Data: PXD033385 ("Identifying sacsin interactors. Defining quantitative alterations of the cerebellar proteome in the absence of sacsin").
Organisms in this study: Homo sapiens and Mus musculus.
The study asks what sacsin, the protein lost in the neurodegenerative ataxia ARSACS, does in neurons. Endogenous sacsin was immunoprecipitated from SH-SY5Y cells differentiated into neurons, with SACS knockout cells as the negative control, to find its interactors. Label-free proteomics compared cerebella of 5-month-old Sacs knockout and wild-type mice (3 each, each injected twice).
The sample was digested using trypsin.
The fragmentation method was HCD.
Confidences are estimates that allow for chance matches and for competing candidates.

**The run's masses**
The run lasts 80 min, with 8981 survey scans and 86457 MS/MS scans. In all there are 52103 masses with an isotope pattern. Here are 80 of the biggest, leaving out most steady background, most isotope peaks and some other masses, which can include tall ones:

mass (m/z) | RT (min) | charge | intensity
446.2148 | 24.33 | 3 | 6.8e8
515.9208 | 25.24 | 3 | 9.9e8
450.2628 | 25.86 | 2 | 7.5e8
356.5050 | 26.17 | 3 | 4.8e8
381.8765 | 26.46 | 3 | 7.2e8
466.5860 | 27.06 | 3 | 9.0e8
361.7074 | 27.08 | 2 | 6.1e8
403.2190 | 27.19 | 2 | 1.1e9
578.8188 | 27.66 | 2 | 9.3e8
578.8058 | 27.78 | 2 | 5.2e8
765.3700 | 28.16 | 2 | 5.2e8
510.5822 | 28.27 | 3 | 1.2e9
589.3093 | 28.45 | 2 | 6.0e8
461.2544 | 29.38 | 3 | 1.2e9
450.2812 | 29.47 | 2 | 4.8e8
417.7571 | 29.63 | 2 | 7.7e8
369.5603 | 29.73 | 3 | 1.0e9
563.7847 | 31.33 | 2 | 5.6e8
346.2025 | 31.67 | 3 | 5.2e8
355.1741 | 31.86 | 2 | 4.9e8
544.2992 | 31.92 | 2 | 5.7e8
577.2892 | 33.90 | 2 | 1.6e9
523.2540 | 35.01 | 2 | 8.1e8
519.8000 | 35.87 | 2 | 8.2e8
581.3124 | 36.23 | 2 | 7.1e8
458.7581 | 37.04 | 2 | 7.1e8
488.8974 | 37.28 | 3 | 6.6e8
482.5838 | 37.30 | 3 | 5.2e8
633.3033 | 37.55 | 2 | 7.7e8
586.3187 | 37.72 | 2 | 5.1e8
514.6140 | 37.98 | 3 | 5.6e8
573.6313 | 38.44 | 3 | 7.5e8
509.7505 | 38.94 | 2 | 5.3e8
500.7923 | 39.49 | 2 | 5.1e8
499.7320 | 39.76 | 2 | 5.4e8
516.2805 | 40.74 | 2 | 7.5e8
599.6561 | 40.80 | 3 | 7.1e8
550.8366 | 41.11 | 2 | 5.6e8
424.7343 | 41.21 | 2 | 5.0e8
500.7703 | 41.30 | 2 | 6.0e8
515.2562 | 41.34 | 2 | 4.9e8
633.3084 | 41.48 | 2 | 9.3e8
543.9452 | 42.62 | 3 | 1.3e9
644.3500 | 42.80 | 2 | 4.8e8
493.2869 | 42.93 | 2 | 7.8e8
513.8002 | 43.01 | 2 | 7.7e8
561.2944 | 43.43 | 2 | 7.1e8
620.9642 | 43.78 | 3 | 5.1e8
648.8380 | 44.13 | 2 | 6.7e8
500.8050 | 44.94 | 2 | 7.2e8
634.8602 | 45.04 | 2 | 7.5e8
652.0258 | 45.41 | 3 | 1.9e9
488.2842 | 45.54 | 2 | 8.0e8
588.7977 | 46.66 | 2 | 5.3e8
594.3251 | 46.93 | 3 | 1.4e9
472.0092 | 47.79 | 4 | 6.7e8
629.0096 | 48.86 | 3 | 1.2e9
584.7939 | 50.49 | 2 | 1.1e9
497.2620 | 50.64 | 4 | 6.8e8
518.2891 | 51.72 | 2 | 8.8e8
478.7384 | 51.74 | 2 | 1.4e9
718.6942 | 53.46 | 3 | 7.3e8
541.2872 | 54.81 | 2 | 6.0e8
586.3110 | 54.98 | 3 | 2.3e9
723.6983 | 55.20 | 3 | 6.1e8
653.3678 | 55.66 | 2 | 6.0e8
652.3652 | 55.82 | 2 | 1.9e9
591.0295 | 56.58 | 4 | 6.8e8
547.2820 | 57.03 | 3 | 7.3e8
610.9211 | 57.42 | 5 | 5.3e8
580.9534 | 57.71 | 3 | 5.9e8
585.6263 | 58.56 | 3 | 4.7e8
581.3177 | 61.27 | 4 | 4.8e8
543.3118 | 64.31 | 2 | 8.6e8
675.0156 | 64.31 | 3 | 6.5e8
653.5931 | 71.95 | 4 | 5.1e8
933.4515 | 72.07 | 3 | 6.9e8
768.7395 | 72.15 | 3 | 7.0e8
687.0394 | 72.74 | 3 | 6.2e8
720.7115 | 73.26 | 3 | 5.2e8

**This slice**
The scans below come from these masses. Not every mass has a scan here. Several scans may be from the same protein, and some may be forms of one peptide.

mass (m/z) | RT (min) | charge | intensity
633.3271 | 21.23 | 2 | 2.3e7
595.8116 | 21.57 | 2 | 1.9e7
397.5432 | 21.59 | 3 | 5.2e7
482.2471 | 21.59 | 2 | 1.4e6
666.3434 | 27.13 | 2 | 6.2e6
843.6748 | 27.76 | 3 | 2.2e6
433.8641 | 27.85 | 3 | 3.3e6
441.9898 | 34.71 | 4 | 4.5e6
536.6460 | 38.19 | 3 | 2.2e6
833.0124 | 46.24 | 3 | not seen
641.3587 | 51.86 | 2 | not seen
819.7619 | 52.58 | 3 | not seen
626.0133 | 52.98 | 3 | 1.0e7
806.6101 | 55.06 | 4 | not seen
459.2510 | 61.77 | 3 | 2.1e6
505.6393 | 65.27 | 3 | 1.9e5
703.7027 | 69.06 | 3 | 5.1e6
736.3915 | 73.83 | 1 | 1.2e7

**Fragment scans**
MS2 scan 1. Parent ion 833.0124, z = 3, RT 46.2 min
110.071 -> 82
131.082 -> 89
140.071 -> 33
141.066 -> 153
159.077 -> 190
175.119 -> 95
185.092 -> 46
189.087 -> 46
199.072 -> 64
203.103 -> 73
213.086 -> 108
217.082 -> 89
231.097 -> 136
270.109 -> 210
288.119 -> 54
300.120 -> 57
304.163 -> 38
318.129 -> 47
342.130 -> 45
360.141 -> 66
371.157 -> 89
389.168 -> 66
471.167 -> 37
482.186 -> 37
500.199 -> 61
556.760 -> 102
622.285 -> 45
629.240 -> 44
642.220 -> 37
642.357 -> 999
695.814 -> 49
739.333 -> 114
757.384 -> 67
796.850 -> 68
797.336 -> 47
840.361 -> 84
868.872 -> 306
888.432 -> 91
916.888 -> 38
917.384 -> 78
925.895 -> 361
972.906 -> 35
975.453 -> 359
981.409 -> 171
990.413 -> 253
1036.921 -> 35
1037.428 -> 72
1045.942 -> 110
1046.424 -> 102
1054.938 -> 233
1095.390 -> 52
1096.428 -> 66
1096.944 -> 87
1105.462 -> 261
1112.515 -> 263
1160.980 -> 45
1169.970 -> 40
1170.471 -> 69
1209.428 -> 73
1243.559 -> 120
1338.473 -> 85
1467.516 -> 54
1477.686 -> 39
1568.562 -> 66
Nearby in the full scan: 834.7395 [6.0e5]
Peptide matches: {"ASETEENGSDSFMHSMDPQLER": "99%"}
Protein: Dynamin-1 (Dnm1, P39053)
Assigned peaks: 175.119 -> y1; 304.163 -> y2; 642.357 -> y5; 757.384 -> y6; 888.432 -> y7; 975.453 -> y8; 1112.515 -> y9; 556.760 -> y9^2; 1243.559 -> y10; 622.285 -> y10^2; 695.814 -> y11^2; 739.333 -> y12^2; 796.850 -> y13^2; 840.361 -> y14^2; 868.872 -> y15^2; 925.895 -> y16^2; 990.413 -> y17^2; 1054.938 -> y18^2; 1105.462 -> y19^2; 1169.970 -> y20^2; 159.077 -> b2; 288.119 -> b3; 389.168 -> b4; 916.888 -> y16-H2O^2; 917.384 -> y16-NH3^2; 981.409 -> y17-H2O^2; 1045.942 -> y18-H2O^2; 1046.424 -> y18-NH3^2; 1096.944 -> y19-NH3^2; 1160.980 -> y20-H2O^2; 141.066 -> b2-H2O; 270.109 -> b3-H2O; 371.157 -> b4-H2O; 500.199 -> b5-H2O; 629.240 -> b6-H2O; 131.082 -> a2; 185.092 -> internal DP-CO; 189.087 -> internal SE-CO; 199.072 -> internal SE-H2O; 203.103 -> internal ET-CO; 213.086 -> internal DP; 217.082 -> internal SE; 231.097 -> internal ET; 300.120 -> internal SET-H2O; 318.129 -> internal SET; 342.130 -> internal ETE-H2O; 360.141 -> internal ETE; 471.167 -> internal HSMD; 110.071 -> imm H; 1170.471 -> y20^2 iso1

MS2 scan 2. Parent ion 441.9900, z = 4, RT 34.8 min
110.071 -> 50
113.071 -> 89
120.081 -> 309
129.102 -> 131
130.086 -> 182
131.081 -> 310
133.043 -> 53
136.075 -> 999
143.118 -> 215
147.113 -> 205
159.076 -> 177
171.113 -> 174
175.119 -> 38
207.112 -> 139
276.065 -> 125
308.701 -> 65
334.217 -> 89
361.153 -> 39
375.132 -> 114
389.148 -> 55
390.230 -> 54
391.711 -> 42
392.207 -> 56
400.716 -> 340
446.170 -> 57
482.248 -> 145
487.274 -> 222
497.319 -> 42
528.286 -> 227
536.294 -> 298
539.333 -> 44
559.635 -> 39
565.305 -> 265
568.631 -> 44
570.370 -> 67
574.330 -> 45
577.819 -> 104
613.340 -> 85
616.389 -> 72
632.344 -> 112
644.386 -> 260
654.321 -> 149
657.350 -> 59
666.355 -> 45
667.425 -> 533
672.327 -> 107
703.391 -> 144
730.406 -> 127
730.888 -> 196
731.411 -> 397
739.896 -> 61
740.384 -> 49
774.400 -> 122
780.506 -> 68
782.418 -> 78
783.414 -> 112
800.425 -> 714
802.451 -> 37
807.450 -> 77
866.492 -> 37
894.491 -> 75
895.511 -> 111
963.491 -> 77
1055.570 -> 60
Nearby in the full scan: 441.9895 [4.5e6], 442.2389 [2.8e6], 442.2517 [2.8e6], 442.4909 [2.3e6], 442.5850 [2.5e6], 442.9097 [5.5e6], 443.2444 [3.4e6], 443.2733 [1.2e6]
Peptide matches: {"ASFLRAGVYPERVGDK": "99%"}
Protein: Dynamin-1 (Dnm1, P39053)
Assigned peaks: 147.113 -> y1; 574.330 -> y5; 800.425 -> y7; 400.716 -> y7^2; 963.491 -> y8; 482.248 -> y8^2; 730.406 -> y13^2; 487.274 -> y13^3; 536.294 -> y14^3; 565.305 -> y15^3; 159.076 -> b2; 703.391 -> b7; 802.451 -> b8; 129.102 -> y1-H2O; 130.086 -> y1-NH3; 782.418 -> y7-H2O; 391.711 -> y7-H2O^2; 392.207 -> y7-NH3^2; 131.081 -> a2; 654.321 -> internal PERVGD; 120.081 -> imm F; 136.075 -> imm Y
Likely co-fragmented peptide: VAVC(+57.02)DIPPRGLK/3 at m/z 442.25, with 171.113 -> b2; 570.370 -> y5; 667.425 -> y6; 780.506 -> y7; 1055.570 -> y9

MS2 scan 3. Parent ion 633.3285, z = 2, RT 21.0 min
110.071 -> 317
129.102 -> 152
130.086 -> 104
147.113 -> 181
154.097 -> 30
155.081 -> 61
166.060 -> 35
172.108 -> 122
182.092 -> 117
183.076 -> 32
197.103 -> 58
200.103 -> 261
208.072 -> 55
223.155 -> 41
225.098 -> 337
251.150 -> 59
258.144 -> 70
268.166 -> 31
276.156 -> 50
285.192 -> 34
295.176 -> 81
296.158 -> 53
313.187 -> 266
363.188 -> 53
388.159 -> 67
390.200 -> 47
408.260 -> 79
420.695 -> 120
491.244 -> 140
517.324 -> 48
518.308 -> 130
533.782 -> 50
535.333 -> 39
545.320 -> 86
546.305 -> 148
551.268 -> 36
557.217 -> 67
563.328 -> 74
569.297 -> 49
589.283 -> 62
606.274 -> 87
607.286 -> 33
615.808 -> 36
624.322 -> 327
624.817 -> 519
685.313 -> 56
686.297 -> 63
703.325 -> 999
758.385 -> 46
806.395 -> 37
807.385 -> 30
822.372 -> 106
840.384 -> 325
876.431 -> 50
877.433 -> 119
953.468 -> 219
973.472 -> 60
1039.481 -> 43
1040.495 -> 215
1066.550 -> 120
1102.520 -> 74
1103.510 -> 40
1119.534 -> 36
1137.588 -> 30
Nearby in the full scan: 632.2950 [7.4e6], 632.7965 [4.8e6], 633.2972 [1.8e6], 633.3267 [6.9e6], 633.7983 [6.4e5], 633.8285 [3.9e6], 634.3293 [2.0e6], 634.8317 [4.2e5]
Peptide matches: {"QAILHPDTNEK": "99%"}
Protein: Sideroflexin-5 (Sfxn5, Q925N0)
Assigned peaks: 147.113 -> y1; 276.156 -> y2; 390.200 -> y3; 491.244 -> y4; 606.274 -> y5; 703.325 -> y6; 840.384 -> y7; 420.695 -> y7^2; 953.468 -> y8; 1066.550 -> y9; 533.782 -> y9^2; 1137.588 -> y10; 569.297 -> y10^2; 200.103 -> b2; 313.187 -> b3; 563.328 -> b5; 1119.534 -> b10; 129.102 -> y1-H2O; 130.086 -> y1-NH3; 258.144 -> y2-H2O; 685.313 -> y6-H2O; 686.297 -> y6-NH3; 822.372 -> y7-H2O; 182.092 -> b2-H2O; 183.076 -> b2-NH3; 295.176 -> b3-H2O; 296.158 -> b3-NH3; 408.260 -> b4-H2O; 545.320 -> b5-H2O; 546.305 -> b5-NH3; 758.385 -> b7-NH3; 973.472 -> b9-NH3; 1102.520 -> b10-NH3; 551.268 -> b10-H2O^2; 172.108 -> a2; 285.192 -> a3; 535.333 -> a5; 624.322 -> precursor-H2O^2; 624.817 -> precursor-NH3^2; 223.155 -> internal LH-CO; 251.150 -> internal LH; 557.217 -> internal PDTNE; 110.071 -> imm H

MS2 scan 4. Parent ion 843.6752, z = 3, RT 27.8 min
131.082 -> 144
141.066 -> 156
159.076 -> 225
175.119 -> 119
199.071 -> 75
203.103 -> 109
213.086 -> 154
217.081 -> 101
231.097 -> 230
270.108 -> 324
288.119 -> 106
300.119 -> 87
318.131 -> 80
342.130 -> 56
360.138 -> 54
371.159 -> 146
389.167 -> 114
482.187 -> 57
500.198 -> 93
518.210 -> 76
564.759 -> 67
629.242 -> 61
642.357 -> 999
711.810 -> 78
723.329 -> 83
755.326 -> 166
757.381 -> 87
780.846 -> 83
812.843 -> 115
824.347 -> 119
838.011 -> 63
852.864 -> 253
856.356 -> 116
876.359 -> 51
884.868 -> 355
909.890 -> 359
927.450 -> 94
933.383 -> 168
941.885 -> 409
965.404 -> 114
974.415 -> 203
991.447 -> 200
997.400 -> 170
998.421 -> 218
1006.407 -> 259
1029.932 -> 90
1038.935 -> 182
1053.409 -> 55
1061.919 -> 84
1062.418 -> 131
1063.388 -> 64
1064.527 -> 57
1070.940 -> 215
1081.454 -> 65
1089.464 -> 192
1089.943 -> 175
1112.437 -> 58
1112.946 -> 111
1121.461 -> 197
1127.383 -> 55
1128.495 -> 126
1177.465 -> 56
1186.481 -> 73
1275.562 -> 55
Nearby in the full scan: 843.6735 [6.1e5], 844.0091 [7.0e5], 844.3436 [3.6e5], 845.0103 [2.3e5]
Compared with scan 1, this peptide measures about 31.99 Da heavier. Shared peaks include scan 1's b2, b3, b4, y1, y5 and y6. Moved by the same mass, divided by the ion's charge: scan 1's y10 to 1275.562, y11^2 to 711.810, y12^2 to 755.326, y13^2 to 812.843, y14^2 to 856.356.
Peptide matches: {"ASETEENGSDSFM(+15.99)HSM(+15.99)DPQLER": "99%"}
Protein: Dynamin-1 (Dnm1, P39053)
Assigned peaks: 175.119 -> y1; 642.357 -> y5; 757.381 -> y6; 991.447 -> y8; 1128.495 -> y9; 564.759 -> y9^2; 1275.562 -> y10; 711.810 -> y11^2; 755.326 -> y12^2; 812.843 -> y13^2; 856.356 -> y14^2; 884.868 -> y15^2; 941.885 -> y16^2; 1006.407 -> y17^2; 1070.940 -> y18^2; 1121.461 -> y19^2; 159.076 -> b2; 288.119 -> b3; 389.167 -> b4; 518.210 -> b5; 927.450 -> y8-CH4SO; 974.415 -> y8-NH3; 723.329 -> y12-CH4SO^2; 780.846 -> y13-CH4SO^2; 852.864 -> y15-CH4SO^2; 876.359 -> y15-NH3^2; 909.890 -> y16-CH4SO^2; 933.383 -> y16-NH3^2; 997.400 -> y17-H2O^2; 1038.935 -> y18-CH4SO^2; 1061.919 -> y18-H2O^2; 1062.418 -> y18-NH3^2; 1112.437 -> y19-H2O^2; 1112.946 -> y19-NH3^2; 1177.465 -> y20-NH3^2; 141.066 -> b2-H2O; 270.108 -> b3-H2O; 371.159 -> b4-H2O; 500.198 -> b5-H2O; 629.242 -> b6-H2O; 131.082 -> a2; 838.011 -> precursor-NH3^3; 199.071 -> internal SE-H2O; 203.103 -> internal ET-CO; 213.086 -> internal DP; 217.081 -> internal SE; 231.097 -> internal ET; 300.119 -> internal SET-H2O; 318.131 -> internal SET; 342.130 -> internal ETE-H2O; 360.138 -> internal ETE

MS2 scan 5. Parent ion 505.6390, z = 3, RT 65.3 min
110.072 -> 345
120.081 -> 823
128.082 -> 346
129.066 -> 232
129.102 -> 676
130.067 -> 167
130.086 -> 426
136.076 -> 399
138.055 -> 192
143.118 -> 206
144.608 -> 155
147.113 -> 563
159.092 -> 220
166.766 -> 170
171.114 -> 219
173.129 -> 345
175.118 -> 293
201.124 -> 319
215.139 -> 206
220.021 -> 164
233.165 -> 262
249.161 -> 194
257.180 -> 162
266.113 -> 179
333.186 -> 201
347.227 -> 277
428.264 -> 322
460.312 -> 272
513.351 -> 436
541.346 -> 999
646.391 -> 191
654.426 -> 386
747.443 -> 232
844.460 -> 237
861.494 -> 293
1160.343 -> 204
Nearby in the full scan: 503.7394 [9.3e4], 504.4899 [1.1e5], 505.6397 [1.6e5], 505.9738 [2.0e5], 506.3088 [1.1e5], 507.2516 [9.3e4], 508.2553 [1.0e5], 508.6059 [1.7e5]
Peptide matches: {"LRASILNTWISLK": "99%"}
Protein: Bifunctional phosphoribosylaminoimidazole carboxylase/phosphoribosylaminoimidazole succinocarboxamide synthetase (Paics, Q9DCL9)
Assigned peaks: 147.113 -> y1; 347.227 -> y3; 460.312 -> y4; 646.391 -> y5; 747.443 -> y6; 861.494 -> y7; 428.264 -> b4; 541.346 -> b5; 654.426 -> b6; 129.102 -> y1-H2O; 130.086 -> y1-NH3; 844.460 -> y7-NH3; 513.351 -> a5; 159.092 -> imm W

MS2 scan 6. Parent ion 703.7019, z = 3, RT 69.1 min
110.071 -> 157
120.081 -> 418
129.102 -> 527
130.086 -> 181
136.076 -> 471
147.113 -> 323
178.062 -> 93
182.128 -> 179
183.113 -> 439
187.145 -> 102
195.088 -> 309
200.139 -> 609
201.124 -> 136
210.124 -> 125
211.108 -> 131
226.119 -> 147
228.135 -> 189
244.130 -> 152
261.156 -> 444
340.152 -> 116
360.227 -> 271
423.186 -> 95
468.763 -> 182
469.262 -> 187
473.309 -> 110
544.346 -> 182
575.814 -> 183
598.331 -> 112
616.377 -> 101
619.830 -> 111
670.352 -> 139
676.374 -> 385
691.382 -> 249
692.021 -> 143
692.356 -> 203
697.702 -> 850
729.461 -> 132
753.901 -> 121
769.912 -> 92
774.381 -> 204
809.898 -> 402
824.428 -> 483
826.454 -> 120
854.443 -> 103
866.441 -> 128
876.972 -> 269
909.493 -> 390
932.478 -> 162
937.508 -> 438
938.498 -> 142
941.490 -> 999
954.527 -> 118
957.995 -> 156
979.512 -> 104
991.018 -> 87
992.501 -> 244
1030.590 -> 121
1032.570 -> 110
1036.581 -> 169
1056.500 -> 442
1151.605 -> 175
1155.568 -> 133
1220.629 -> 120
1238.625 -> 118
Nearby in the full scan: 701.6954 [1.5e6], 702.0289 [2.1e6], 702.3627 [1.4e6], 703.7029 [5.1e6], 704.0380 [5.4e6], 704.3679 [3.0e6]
Peptide matches: {"QVETIRNLVDSYM(+15.99)AIVNK": "99%"}
Protein: Dynamin-1 (Dnm1, P39053)
Assigned peaks: 147.113 -> y1; 261.156 -> y2; 360.227 -> y3; 473.309 -> y4; 544.346 -> y5; 691.382 -> y6; 854.443 -> y7; 941.490 -> y8; 1056.500 -> y9; 1155.568 -> y10; 769.912 -> y13^2; 826.454 -> y14^2; 876.972 -> y15^2; 991.018 -> y17^2; 228.135 -> b2; 954.527 -> b8; 129.102 -> y1-H2O; 130.086 -> y1-NH3; 244.130 -> y2-NH3; 992.501 -> y9-CH4SO; 932.478 -> y16-H2O^2; 210.124 -> b2-H2O; 211.108 -> b2-NH3; 340.152 -> b3-NH3; 824.428 -> b7-NH3; 937.508 -> b8-NH3; 468.763 -> b8-H2O^2; 469.262 -> b8-NH3^2; 1036.581 -> b9-NH3; 1151.605 -> b10-NH3; 575.814 -> b10-H2O^2; 1238.625 -> b11-NH3; 619.830 -> b11-NH3^2; 774.381 -> b13-H2O^2; 809.898 -> b14-H2O^2; 866.441 -> b15-H2O^2; 200.139 -> a2; 697.702 -> precursor-H2O^3; 136.076 -> imm Y

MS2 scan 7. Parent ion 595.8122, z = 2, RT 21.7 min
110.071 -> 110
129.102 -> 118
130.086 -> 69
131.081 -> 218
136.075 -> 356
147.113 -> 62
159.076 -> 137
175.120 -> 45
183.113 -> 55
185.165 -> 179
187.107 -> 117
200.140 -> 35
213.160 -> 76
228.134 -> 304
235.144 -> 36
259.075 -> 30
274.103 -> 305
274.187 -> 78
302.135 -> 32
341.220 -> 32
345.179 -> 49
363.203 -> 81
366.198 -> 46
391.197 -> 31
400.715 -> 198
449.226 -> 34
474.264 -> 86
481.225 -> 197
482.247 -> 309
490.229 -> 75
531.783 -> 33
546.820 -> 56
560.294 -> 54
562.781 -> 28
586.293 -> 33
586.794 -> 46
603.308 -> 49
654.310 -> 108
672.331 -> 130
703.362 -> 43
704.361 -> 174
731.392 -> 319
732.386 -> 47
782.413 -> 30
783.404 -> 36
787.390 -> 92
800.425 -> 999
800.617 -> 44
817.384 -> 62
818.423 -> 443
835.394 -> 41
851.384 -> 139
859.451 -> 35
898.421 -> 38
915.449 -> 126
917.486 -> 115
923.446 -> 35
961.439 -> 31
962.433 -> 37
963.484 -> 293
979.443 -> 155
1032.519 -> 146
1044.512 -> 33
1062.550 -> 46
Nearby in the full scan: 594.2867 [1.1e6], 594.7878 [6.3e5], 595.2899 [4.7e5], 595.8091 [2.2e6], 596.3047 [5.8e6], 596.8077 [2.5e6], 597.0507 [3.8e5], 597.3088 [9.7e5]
Relative to scan 2, this peptide measures about 574.32 Da lighter. Shared peaks include that scan's y1, y7, y7^2, y8 and y8^2. Shifted by that mass: that scan's b8 to 228.134 (b3 here).
Peptide matches: {"AGVYPERVGDK": "99%"}
Protein: Dynamin-1 (Dnm1, P39053)
Assigned peaks: 147.113 -> y1; 703.362 -> y6; 800.425 -> y7; 400.715 -> y7^2; 963.484 -> y8; 482.247 -> y8^2; 1062.550 -> y9; 531.783 -> y9^2; 560.294 -> y10^2; 228.134 -> b3; 391.197 -> b4; 1044.512 -> b10; 129.102 -> y1-H2O; 130.086 -> y1-NH3; 302.135 -> y3-NH3; 782.413 -> y7-H2O; 783.404 -> y7-NH3; 200.140 -> a3; 363.203 -> a4; 136.075 -> imm Y

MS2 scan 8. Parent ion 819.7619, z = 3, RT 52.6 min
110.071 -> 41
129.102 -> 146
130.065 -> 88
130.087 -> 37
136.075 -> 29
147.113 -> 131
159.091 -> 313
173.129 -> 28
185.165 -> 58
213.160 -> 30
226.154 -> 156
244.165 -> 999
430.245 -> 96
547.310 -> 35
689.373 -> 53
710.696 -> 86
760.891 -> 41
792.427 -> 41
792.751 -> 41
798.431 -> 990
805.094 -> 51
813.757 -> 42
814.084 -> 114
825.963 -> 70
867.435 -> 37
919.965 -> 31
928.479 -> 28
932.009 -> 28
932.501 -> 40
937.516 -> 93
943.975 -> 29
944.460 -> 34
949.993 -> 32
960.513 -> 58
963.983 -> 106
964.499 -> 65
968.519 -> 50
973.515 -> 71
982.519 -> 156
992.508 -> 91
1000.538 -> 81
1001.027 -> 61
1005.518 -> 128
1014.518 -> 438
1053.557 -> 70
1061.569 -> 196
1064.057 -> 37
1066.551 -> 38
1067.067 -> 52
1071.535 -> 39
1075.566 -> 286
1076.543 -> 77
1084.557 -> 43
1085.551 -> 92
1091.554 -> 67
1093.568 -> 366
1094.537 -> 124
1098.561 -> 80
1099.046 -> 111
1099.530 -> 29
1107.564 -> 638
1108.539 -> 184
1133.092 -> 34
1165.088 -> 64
Peptide matches: {"IVDQIRPDRQTLM(+15.99)WSATWPK": "90%"}
Protein: Probable ATP-dependent RNA helicase DDX5 (Ddx5, Q61656) (or a close relative)
Assigned peaks: 147.113 -> y1; 244.165 -> y2; 430.245 -> y3; 689.373 -> y6; 760.891 -> y12^2; 213.160 -> b2; 937.516 -> b8; 547.310 -> b9^2; 928.479 -> b15^2; 963.983 -> b16^2; 1014.518 -> b17^2; 1107.564 -> b18^2; 129.102 -> y1-H2O; 130.087 -> y1-NH3; 226.154 -> y2-H2O; 992.508 -> y16-H2O^2; 919.965 -> b15-NH3^2; 1005.518 -> b17-H2O^2; 1098.561 -> b18-H2O^2; 1099.046 -> b18-NH3^2; 185.165 -> a2; 798.431 -> precursor-CH4SO^3; 813.757 -> precursor-H2O^3; 814.084 -> precursor-NH3^3; 159.091 -> imm W

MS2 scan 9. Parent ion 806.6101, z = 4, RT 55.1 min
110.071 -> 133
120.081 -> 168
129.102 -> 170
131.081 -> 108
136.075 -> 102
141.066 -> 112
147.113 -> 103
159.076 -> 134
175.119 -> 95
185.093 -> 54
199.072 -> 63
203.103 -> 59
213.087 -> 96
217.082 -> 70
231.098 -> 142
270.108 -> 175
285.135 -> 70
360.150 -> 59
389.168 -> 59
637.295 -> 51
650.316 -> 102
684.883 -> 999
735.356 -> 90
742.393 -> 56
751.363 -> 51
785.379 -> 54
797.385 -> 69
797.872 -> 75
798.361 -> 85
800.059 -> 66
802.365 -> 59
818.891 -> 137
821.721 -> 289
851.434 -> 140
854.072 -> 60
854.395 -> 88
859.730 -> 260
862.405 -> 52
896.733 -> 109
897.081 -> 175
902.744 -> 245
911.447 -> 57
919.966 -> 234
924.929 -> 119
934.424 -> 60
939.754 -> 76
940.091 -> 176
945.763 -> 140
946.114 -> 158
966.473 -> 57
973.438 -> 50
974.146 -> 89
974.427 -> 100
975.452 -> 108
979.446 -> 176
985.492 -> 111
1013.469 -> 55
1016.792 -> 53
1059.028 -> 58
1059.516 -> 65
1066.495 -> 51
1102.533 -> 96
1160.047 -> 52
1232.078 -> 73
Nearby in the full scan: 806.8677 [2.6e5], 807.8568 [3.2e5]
Compared with scan 1, the neutral mass is about 726.40 Da heavier. Recurring here: that scan's b2, b4 and y1. Shifted by that mass, divided by the ion's charge: that scan's y9^2 to 919.966 (y15^2 here), y10^2 to 985.492 (y16^2 here), y11^2 to 1059.028 (y17^2 here), y12^2 to 1102.533 (y18^2 here), y13^2 to 1160.047 (y19^2 here).
Peptide matches: {"ASETEENGSDSFMHSMDPQLERQVETIR": "99%"}
Protein: Dynamin-1 (Dnm1, P39053)
Assigned peaks: 175.119 -> y1; 684.883 -> y11^2; 742.393 -> y12^2; 851.434 -> y14^2; 919.966 -> y15^2; 985.492 -> y16^2; 1059.028 -> y17^2; 1102.533 -> y18^2; 735.356 -> y18^3; 1160.047 -> y19^2; 1232.078 -> y21^2; 821.721 -> y21^3; 859.730 -> y22^3; 902.744 -> y23^3; 945.763 -> y24^3; 979.446 -> y25^3; 159.076 -> b2; 389.168 -> b4; 911.447 -> y15-NH3^2; 141.066 -> b2-H2O; 270.108 -> b3-H2O; 131.081 -> a2; 802.365 -> precursor-NH3^4; 185.093 -> internal DP-CO; 199.072 -> internal SE-H2O; 203.103 -> internal ET-CO; 213.087 -> internal DP; 217.082 -> internal SE; 231.098 -> internal ET; 110.071 -> imm H; 120.081 -> imm F

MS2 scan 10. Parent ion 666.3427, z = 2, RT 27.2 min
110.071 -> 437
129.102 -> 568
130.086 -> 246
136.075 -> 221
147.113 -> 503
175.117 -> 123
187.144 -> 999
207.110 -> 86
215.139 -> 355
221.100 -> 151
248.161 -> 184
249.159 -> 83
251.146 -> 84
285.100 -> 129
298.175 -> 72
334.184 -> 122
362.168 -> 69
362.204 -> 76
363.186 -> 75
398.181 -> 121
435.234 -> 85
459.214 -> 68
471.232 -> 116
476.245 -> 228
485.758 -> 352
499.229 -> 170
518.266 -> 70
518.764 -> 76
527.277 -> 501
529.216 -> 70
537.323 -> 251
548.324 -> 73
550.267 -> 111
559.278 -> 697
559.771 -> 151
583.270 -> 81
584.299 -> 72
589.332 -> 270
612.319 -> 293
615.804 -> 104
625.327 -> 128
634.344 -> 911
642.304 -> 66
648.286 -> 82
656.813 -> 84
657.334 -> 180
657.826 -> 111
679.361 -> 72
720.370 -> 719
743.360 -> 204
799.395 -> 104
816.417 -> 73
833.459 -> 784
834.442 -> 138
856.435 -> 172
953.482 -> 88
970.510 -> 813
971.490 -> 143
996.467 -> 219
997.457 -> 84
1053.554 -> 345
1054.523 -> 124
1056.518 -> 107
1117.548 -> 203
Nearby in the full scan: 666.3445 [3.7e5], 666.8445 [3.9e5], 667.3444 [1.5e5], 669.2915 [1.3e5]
Peptide matches: {"TIM(+15.99)HLMINNTK": "99%"}
Protein: Dynamin-1 (Dnm1, P39053) (or a close relative)
Assigned peaks: 147.113 -> y1; 248.161 -> y2; 362.204 -> y3; 476.245 -> y4; 589.332 -> y5; 720.370 -> y6; 833.459 -> y7; 970.510 -> y8; 485.758 -> y8^2; 1117.548 -> y9; 559.278 -> y9^2; 215.139 -> b2; 362.168 -> b3; 499.229 -> b4; 612.319 -> b5; 743.360 -> b6; 856.435 -> b7; 129.102 -> y1-H2O; 130.086 -> y1-NH3; 459.214 -> y4-NH3; 816.417 -> y7-NH3; 953.482 -> y8-NH3; 1053.554 -> y9-CH4SO; 527.277 -> y9-CH4SO^2; 550.267 -> y9-H2O^2; 298.175 -> b3-CH4SO; 435.234 -> b4-CH4SO; 679.361 -> b6-CH4SO; 187.144 -> a2; 334.184 -> a3; 634.344 -> precursor-CH4SO^2; 657.334 -> precursor-H2O^2; 657.826 -> precursor-NH3^2; 285.100 -> internal M(+15.99)H; 110.071 -> imm H

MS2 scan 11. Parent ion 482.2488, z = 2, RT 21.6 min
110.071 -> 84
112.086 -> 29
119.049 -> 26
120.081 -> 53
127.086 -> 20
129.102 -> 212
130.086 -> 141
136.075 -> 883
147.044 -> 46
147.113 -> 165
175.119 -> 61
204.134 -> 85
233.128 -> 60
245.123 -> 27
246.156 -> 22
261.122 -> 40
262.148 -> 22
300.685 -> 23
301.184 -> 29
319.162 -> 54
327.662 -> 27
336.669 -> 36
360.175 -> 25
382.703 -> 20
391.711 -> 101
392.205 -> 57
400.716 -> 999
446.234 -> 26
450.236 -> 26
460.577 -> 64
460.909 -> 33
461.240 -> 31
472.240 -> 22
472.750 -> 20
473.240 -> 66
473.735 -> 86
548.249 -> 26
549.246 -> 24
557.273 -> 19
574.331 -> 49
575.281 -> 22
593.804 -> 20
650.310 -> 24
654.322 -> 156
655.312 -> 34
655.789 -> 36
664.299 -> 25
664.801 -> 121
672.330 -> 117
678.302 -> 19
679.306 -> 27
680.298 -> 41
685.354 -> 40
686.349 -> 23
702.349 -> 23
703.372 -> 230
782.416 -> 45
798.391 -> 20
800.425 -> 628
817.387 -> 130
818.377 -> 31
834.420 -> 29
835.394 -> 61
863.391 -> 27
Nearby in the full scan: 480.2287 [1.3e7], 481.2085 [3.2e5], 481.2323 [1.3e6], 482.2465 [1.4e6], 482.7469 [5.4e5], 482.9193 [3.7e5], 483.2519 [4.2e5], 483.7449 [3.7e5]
Against scan 7, the neutral mass is about 227.13 Da lighter. The two peak together, so the shorter may have broken off the longer in the ion source. Recurring here: scan 7's y1, y6, y7 and y7^2. Moved by the same mass: that scan's b10 to 817.387 (b7 here).
Peptide matches: {"YPERVGDK": "99%"}
Protein: Dynamin-1 (Dnm1, P39053)
Assigned peaks: 147.113 -> y1; 319.162 -> y3; 574.331 -> y5; 703.372 -> y6; 800.425 -> y7; 400.716 -> y7^2; 261.122 -> b2; 702.349 -> b6; 817.387 -> b7; 129.102 -> y1-H2O; 130.086 -> y1-NH3; 685.354 -> y6-H2O; 686.349 -> y6-NH3; 782.416 -> y7-H2O; 391.711 -> y7-H2O^2; 392.205 -> y7-NH3^2; 233.128 -> a2; 473.240 -> precursor-H2O^2; 473.735 -> precursor-NH3^2; 654.322 -> internal PERVGD; 112.086 -> imm R-NH3; 136.075 -> imm Y

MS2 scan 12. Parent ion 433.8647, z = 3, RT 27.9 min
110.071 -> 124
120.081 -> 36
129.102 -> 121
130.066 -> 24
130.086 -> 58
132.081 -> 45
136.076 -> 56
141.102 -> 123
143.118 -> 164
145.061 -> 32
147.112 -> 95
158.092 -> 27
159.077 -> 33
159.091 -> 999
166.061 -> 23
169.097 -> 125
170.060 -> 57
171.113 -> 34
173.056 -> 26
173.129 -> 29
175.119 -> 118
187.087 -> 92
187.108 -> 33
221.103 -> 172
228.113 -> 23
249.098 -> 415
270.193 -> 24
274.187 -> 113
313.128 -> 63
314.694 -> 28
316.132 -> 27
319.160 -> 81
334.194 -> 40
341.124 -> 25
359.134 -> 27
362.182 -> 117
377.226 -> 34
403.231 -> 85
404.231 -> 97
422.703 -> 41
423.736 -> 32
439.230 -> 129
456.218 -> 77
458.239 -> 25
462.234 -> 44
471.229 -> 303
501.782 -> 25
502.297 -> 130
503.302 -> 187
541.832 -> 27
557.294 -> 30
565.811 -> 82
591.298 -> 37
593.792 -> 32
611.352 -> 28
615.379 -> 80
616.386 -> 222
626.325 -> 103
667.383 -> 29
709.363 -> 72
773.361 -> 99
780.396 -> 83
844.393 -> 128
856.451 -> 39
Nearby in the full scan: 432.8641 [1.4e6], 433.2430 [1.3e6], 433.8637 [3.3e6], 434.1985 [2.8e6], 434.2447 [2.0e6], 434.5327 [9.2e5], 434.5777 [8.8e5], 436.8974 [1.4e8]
Peptide matches: {"DGWPAM(+15.99)GIHGDK": "99%"}
Protein: Probable ATP-dependent RNA helicase DDX5 (Ddx5, Q61656)
Assigned peaks: 147.112 -> y1; 319.160 -> y3; 456.218 -> y4; 626.325 -> y6; 773.361 -> y7; 844.393 -> y8; 422.703 -> y8^2; 471.229 -> y9^2; 173.056 -> b2; 359.134 -> b3; 129.102 -> y1-H2O; 130.086 -> y1-NH3; 709.363 -> y7-CH4SO; 780.396 -> y8-CH4SO; 439.230 -> y9-CH4SO^2; 341.124 -> b3-H2O; 145.061 -> a2; 316.132 -> internal PAM(+15.99); 110.071 -> imm H; 159.091 -> imm W

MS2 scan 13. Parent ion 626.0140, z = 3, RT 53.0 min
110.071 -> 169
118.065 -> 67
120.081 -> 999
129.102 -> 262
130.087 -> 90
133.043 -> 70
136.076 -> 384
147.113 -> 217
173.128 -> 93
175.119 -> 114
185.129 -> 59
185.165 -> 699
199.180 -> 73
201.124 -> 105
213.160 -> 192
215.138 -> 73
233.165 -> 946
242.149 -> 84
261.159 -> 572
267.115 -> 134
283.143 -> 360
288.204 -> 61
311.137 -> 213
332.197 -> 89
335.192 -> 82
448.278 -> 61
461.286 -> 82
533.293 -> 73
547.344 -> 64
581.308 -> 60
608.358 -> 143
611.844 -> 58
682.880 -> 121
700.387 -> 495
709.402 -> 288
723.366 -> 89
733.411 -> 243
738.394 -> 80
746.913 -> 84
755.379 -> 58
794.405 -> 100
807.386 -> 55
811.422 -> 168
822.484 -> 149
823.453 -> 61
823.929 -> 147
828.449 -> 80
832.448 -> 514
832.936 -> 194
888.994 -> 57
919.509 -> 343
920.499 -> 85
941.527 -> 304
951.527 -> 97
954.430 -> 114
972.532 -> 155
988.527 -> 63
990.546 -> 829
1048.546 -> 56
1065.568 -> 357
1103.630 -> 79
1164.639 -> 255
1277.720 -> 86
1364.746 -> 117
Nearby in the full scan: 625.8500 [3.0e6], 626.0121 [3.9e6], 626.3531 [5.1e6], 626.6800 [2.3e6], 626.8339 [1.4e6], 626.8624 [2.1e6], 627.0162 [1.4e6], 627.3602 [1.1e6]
Peptide matches: {"VIGNQSLVNELTFSARK": "99%"}
Protein: Delta(3,5)-Delta(2,4)-dienoyl-CoA isomerase, mitochondrial (Ech1, O35459)
Assigned peaks: 147.113 -> y1; 461.286 -> y4; 608.358 -> y5; 709.402 -> y6; 822.484 -> y7; 951.527 -> y8; 1065.568 -> y9; 533.293 -> y9^2; 1164.639 -> y10; 1277.720 -> y11; 1364.746 -> y12; 682.880 -> y12^2; 746.913 -> y13^2; 832.448 -> y15^2; 888.994 -> y16^2; 213.160 -> b2; 129.102 -> y1-H2O; 130.087 -> y1-NH3; 1048.546 -> y9-NH3; 738.394 -> y13-NH3^2; 823.929 -> y15-NH3^2; 581.308 -> b6-H2O; 185.165 -> a2; 120.081 -> imm F

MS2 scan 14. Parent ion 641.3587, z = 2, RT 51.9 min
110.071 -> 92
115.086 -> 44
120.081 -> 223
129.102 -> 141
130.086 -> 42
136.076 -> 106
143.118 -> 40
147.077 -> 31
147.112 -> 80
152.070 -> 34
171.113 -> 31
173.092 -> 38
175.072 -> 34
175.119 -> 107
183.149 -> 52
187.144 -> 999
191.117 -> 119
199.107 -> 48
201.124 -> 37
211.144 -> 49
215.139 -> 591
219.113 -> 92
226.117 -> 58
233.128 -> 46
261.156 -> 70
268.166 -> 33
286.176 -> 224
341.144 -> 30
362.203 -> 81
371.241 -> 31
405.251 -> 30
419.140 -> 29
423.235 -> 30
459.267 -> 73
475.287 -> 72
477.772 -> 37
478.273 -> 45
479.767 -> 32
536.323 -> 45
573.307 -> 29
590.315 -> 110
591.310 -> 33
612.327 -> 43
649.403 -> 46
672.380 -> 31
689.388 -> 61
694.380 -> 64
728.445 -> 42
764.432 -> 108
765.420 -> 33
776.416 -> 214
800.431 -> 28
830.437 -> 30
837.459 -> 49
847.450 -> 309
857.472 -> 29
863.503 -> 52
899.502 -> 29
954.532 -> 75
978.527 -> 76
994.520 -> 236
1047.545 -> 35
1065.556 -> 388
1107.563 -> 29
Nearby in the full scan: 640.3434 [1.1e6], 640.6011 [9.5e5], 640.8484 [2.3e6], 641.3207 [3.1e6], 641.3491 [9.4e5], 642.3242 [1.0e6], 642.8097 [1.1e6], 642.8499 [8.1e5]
Peptide matches: no reliable match
Some peaks fit a peptide that may have been co-isolated: TLAFASVDLTNK/2 at m/z 640.35, with 147.112 -> y1; 215.139 -> b2; 261.156 -> y2; 286.176 -> b3; 362.203 -> y3; 475.287 -> y4; 590.315 -> y5; 591.310 -> b6; 689.388 -> y6; 776.416 -> y7; 847.450 -> y8; 994.520 -> y9; 1065.556 -> y10

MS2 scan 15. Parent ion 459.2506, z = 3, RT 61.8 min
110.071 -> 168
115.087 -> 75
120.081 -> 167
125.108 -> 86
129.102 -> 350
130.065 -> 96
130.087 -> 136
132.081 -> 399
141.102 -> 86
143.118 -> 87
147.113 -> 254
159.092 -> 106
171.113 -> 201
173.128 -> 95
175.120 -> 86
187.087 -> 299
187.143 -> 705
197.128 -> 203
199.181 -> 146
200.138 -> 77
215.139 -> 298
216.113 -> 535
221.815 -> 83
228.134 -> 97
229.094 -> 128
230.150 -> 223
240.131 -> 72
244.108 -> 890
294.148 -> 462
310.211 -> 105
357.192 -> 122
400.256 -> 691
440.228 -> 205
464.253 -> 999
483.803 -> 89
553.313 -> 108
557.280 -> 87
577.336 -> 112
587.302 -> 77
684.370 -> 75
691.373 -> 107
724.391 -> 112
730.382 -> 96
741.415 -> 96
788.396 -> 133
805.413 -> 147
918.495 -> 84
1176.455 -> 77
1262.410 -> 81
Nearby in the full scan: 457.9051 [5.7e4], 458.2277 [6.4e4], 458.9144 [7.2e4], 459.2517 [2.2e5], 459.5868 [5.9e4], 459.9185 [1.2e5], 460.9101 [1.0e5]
Peptide matches: {"GWLTINNIGIM(+15.99)K": "99%"}
Protein: Dynamin-1 (Dnm1, P39053)
Assigned peaks: 147.113 -> y1; 294.148 -> y2; 464.253 -> y4; 577.336 -> y5; 691.373 -> y6; 805.413 -> y7; 918.495 -> y8; 244.108 -> b2; 357.192 -> b3; 129.102 -> y1-H2O; 130.087 -> y1-NH3; 230.150 -> y2-CH4SO; 400.256 -> y4-CH4SO; 788.396 -> y7-NH3; 440.228 -> b4-H2O; 553.313 -> b5-H2O; 216.113 -> a2; 143.118 -> internal IG-CO; 171.113 -> internal IG; 187.143 -> internal LT-CO; 197.128 -> internal LT-H2O; 200.138 -> internal IN-CO; 215.139 -> internal LT; 228.134 -> internal IN; 229.094 -> internal NN; 159.092 -> imm W

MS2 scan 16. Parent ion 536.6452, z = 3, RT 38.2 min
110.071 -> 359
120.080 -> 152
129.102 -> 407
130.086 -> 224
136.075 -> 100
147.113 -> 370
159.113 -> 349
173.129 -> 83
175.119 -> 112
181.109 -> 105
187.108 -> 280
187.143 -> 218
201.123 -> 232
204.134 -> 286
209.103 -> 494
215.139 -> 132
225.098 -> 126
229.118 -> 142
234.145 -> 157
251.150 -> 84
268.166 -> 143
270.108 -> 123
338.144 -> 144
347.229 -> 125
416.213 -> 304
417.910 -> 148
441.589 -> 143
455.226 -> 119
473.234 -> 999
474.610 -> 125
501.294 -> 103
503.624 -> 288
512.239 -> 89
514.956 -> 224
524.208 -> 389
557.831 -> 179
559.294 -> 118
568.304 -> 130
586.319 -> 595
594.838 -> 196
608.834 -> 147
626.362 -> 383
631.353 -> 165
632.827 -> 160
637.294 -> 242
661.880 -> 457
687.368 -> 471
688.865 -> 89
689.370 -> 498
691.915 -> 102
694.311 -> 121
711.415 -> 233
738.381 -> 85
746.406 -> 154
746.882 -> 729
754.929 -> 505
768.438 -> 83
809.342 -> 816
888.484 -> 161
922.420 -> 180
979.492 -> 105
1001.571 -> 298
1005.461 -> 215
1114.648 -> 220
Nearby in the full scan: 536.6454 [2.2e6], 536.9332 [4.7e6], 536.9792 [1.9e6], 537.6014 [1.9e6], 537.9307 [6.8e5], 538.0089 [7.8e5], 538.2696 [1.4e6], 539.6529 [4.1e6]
Peptide matches: {"VSVAHLLAARQDLSK": "99%"}
Protein: Protein FAM98A (Fam98a, Q3TJZ6)
Assigned peaks: 147.113 -> y1; 234.145 -> y2; 347.229 -> y3; 888.484 -> y8; 1001.571 -> y9; 501.294 -> y9^2; 1114.648 -> y10; 557.831 -> y10^2; 626.362 -> y11^2; 661.880 -> y12^2; 441.589 -> y12^3; 711.415 -> y13^2; 474.610 -> y13^3; 754.929 -> y14^2; 503.624 -> y14^3; 187.108 -> b2; 631.353 -> b12^2; 129.102 -> y1-H2O; 130.086 -> y1-NH3; 268.166 -> b3-H2O; 159.113 -> a2; 110.071 -> imm H
Likely co-fragmented peptide: AHEGEIGDLTLGPDGK/3 at m/z 536.93, with 204.134 -> y2; 209.103 -> b2; 338.144 -> b3; 416.213 -> y4; 473.234 -> y5; 524.208 -> b5; 586.319 -> y6; 637.294 -> b6; 687.368 -> y7; 694.311 -> b7; 809.342 -> b8; 922.420 -> b9

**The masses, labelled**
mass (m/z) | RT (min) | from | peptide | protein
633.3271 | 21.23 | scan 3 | QAILHPDTNEK | Sfxn5
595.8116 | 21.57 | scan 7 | AGVYPERVGDK | Dnm1
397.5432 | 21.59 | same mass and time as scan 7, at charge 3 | AGVYPERVGDK | Dnm1
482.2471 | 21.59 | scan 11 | YPERVGDK | Dnm1
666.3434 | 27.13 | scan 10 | TIM(+15.99)HLMINNTK | Dnm1 (or a close relative)
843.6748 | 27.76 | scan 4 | ASETEENGSDSFM(+15.99)HSM(+15.99)DPQLER | Dnm1
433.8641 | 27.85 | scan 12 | DGWPAM(+15.99)GIHGDK | Ddx5
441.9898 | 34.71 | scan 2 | ASFLRAGVYPERVGDK | Dnm1
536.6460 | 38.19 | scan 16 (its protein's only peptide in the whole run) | VSVAHLLAARQDLSK | Fam98a (rests on one peptide)
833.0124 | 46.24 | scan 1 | ASETEENGSDSFMHSMDPQLER | Dnm1
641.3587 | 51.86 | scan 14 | unlabelled | -
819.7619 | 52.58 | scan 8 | IVDQIRPDRQTLM(+15.99)WSATWPK | Ddx5 (or a close relative)
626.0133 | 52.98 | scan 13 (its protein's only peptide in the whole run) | VIGNQSLVNELTFSARK | Ech1 (rests on one peptide)
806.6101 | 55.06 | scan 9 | ASETEENGSDSFMHSMDPQLERQVETIR | Dnm1
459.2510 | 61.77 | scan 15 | GWLTINNIGIM(+15.99)K | Dnm1
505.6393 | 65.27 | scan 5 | LRASILNTWISLK | Paics
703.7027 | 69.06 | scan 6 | QVETIRNLVDSYM(+15.99)AIVNK | Dnm1
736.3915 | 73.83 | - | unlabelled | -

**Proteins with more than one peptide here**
- Scans 1, 2, 4, 6, 7, 9, 10, 11 and 15: 8 peptides of Dynamin-1 (Dnm1, P39053). These scans cover residues 524-535, 618-633, 636-675 and 684-694 of its 867 residues. 1 of the peptides could also come from a close relative.
- Scans 8 and 12: 2 peptides of Probable ATP-dependent RNA helicase DDX5 (Ddx5, Q61656). These scans cover residues 265-284 and 364-375 of its 614 residues. 1 of the peptides could also come from a close relative.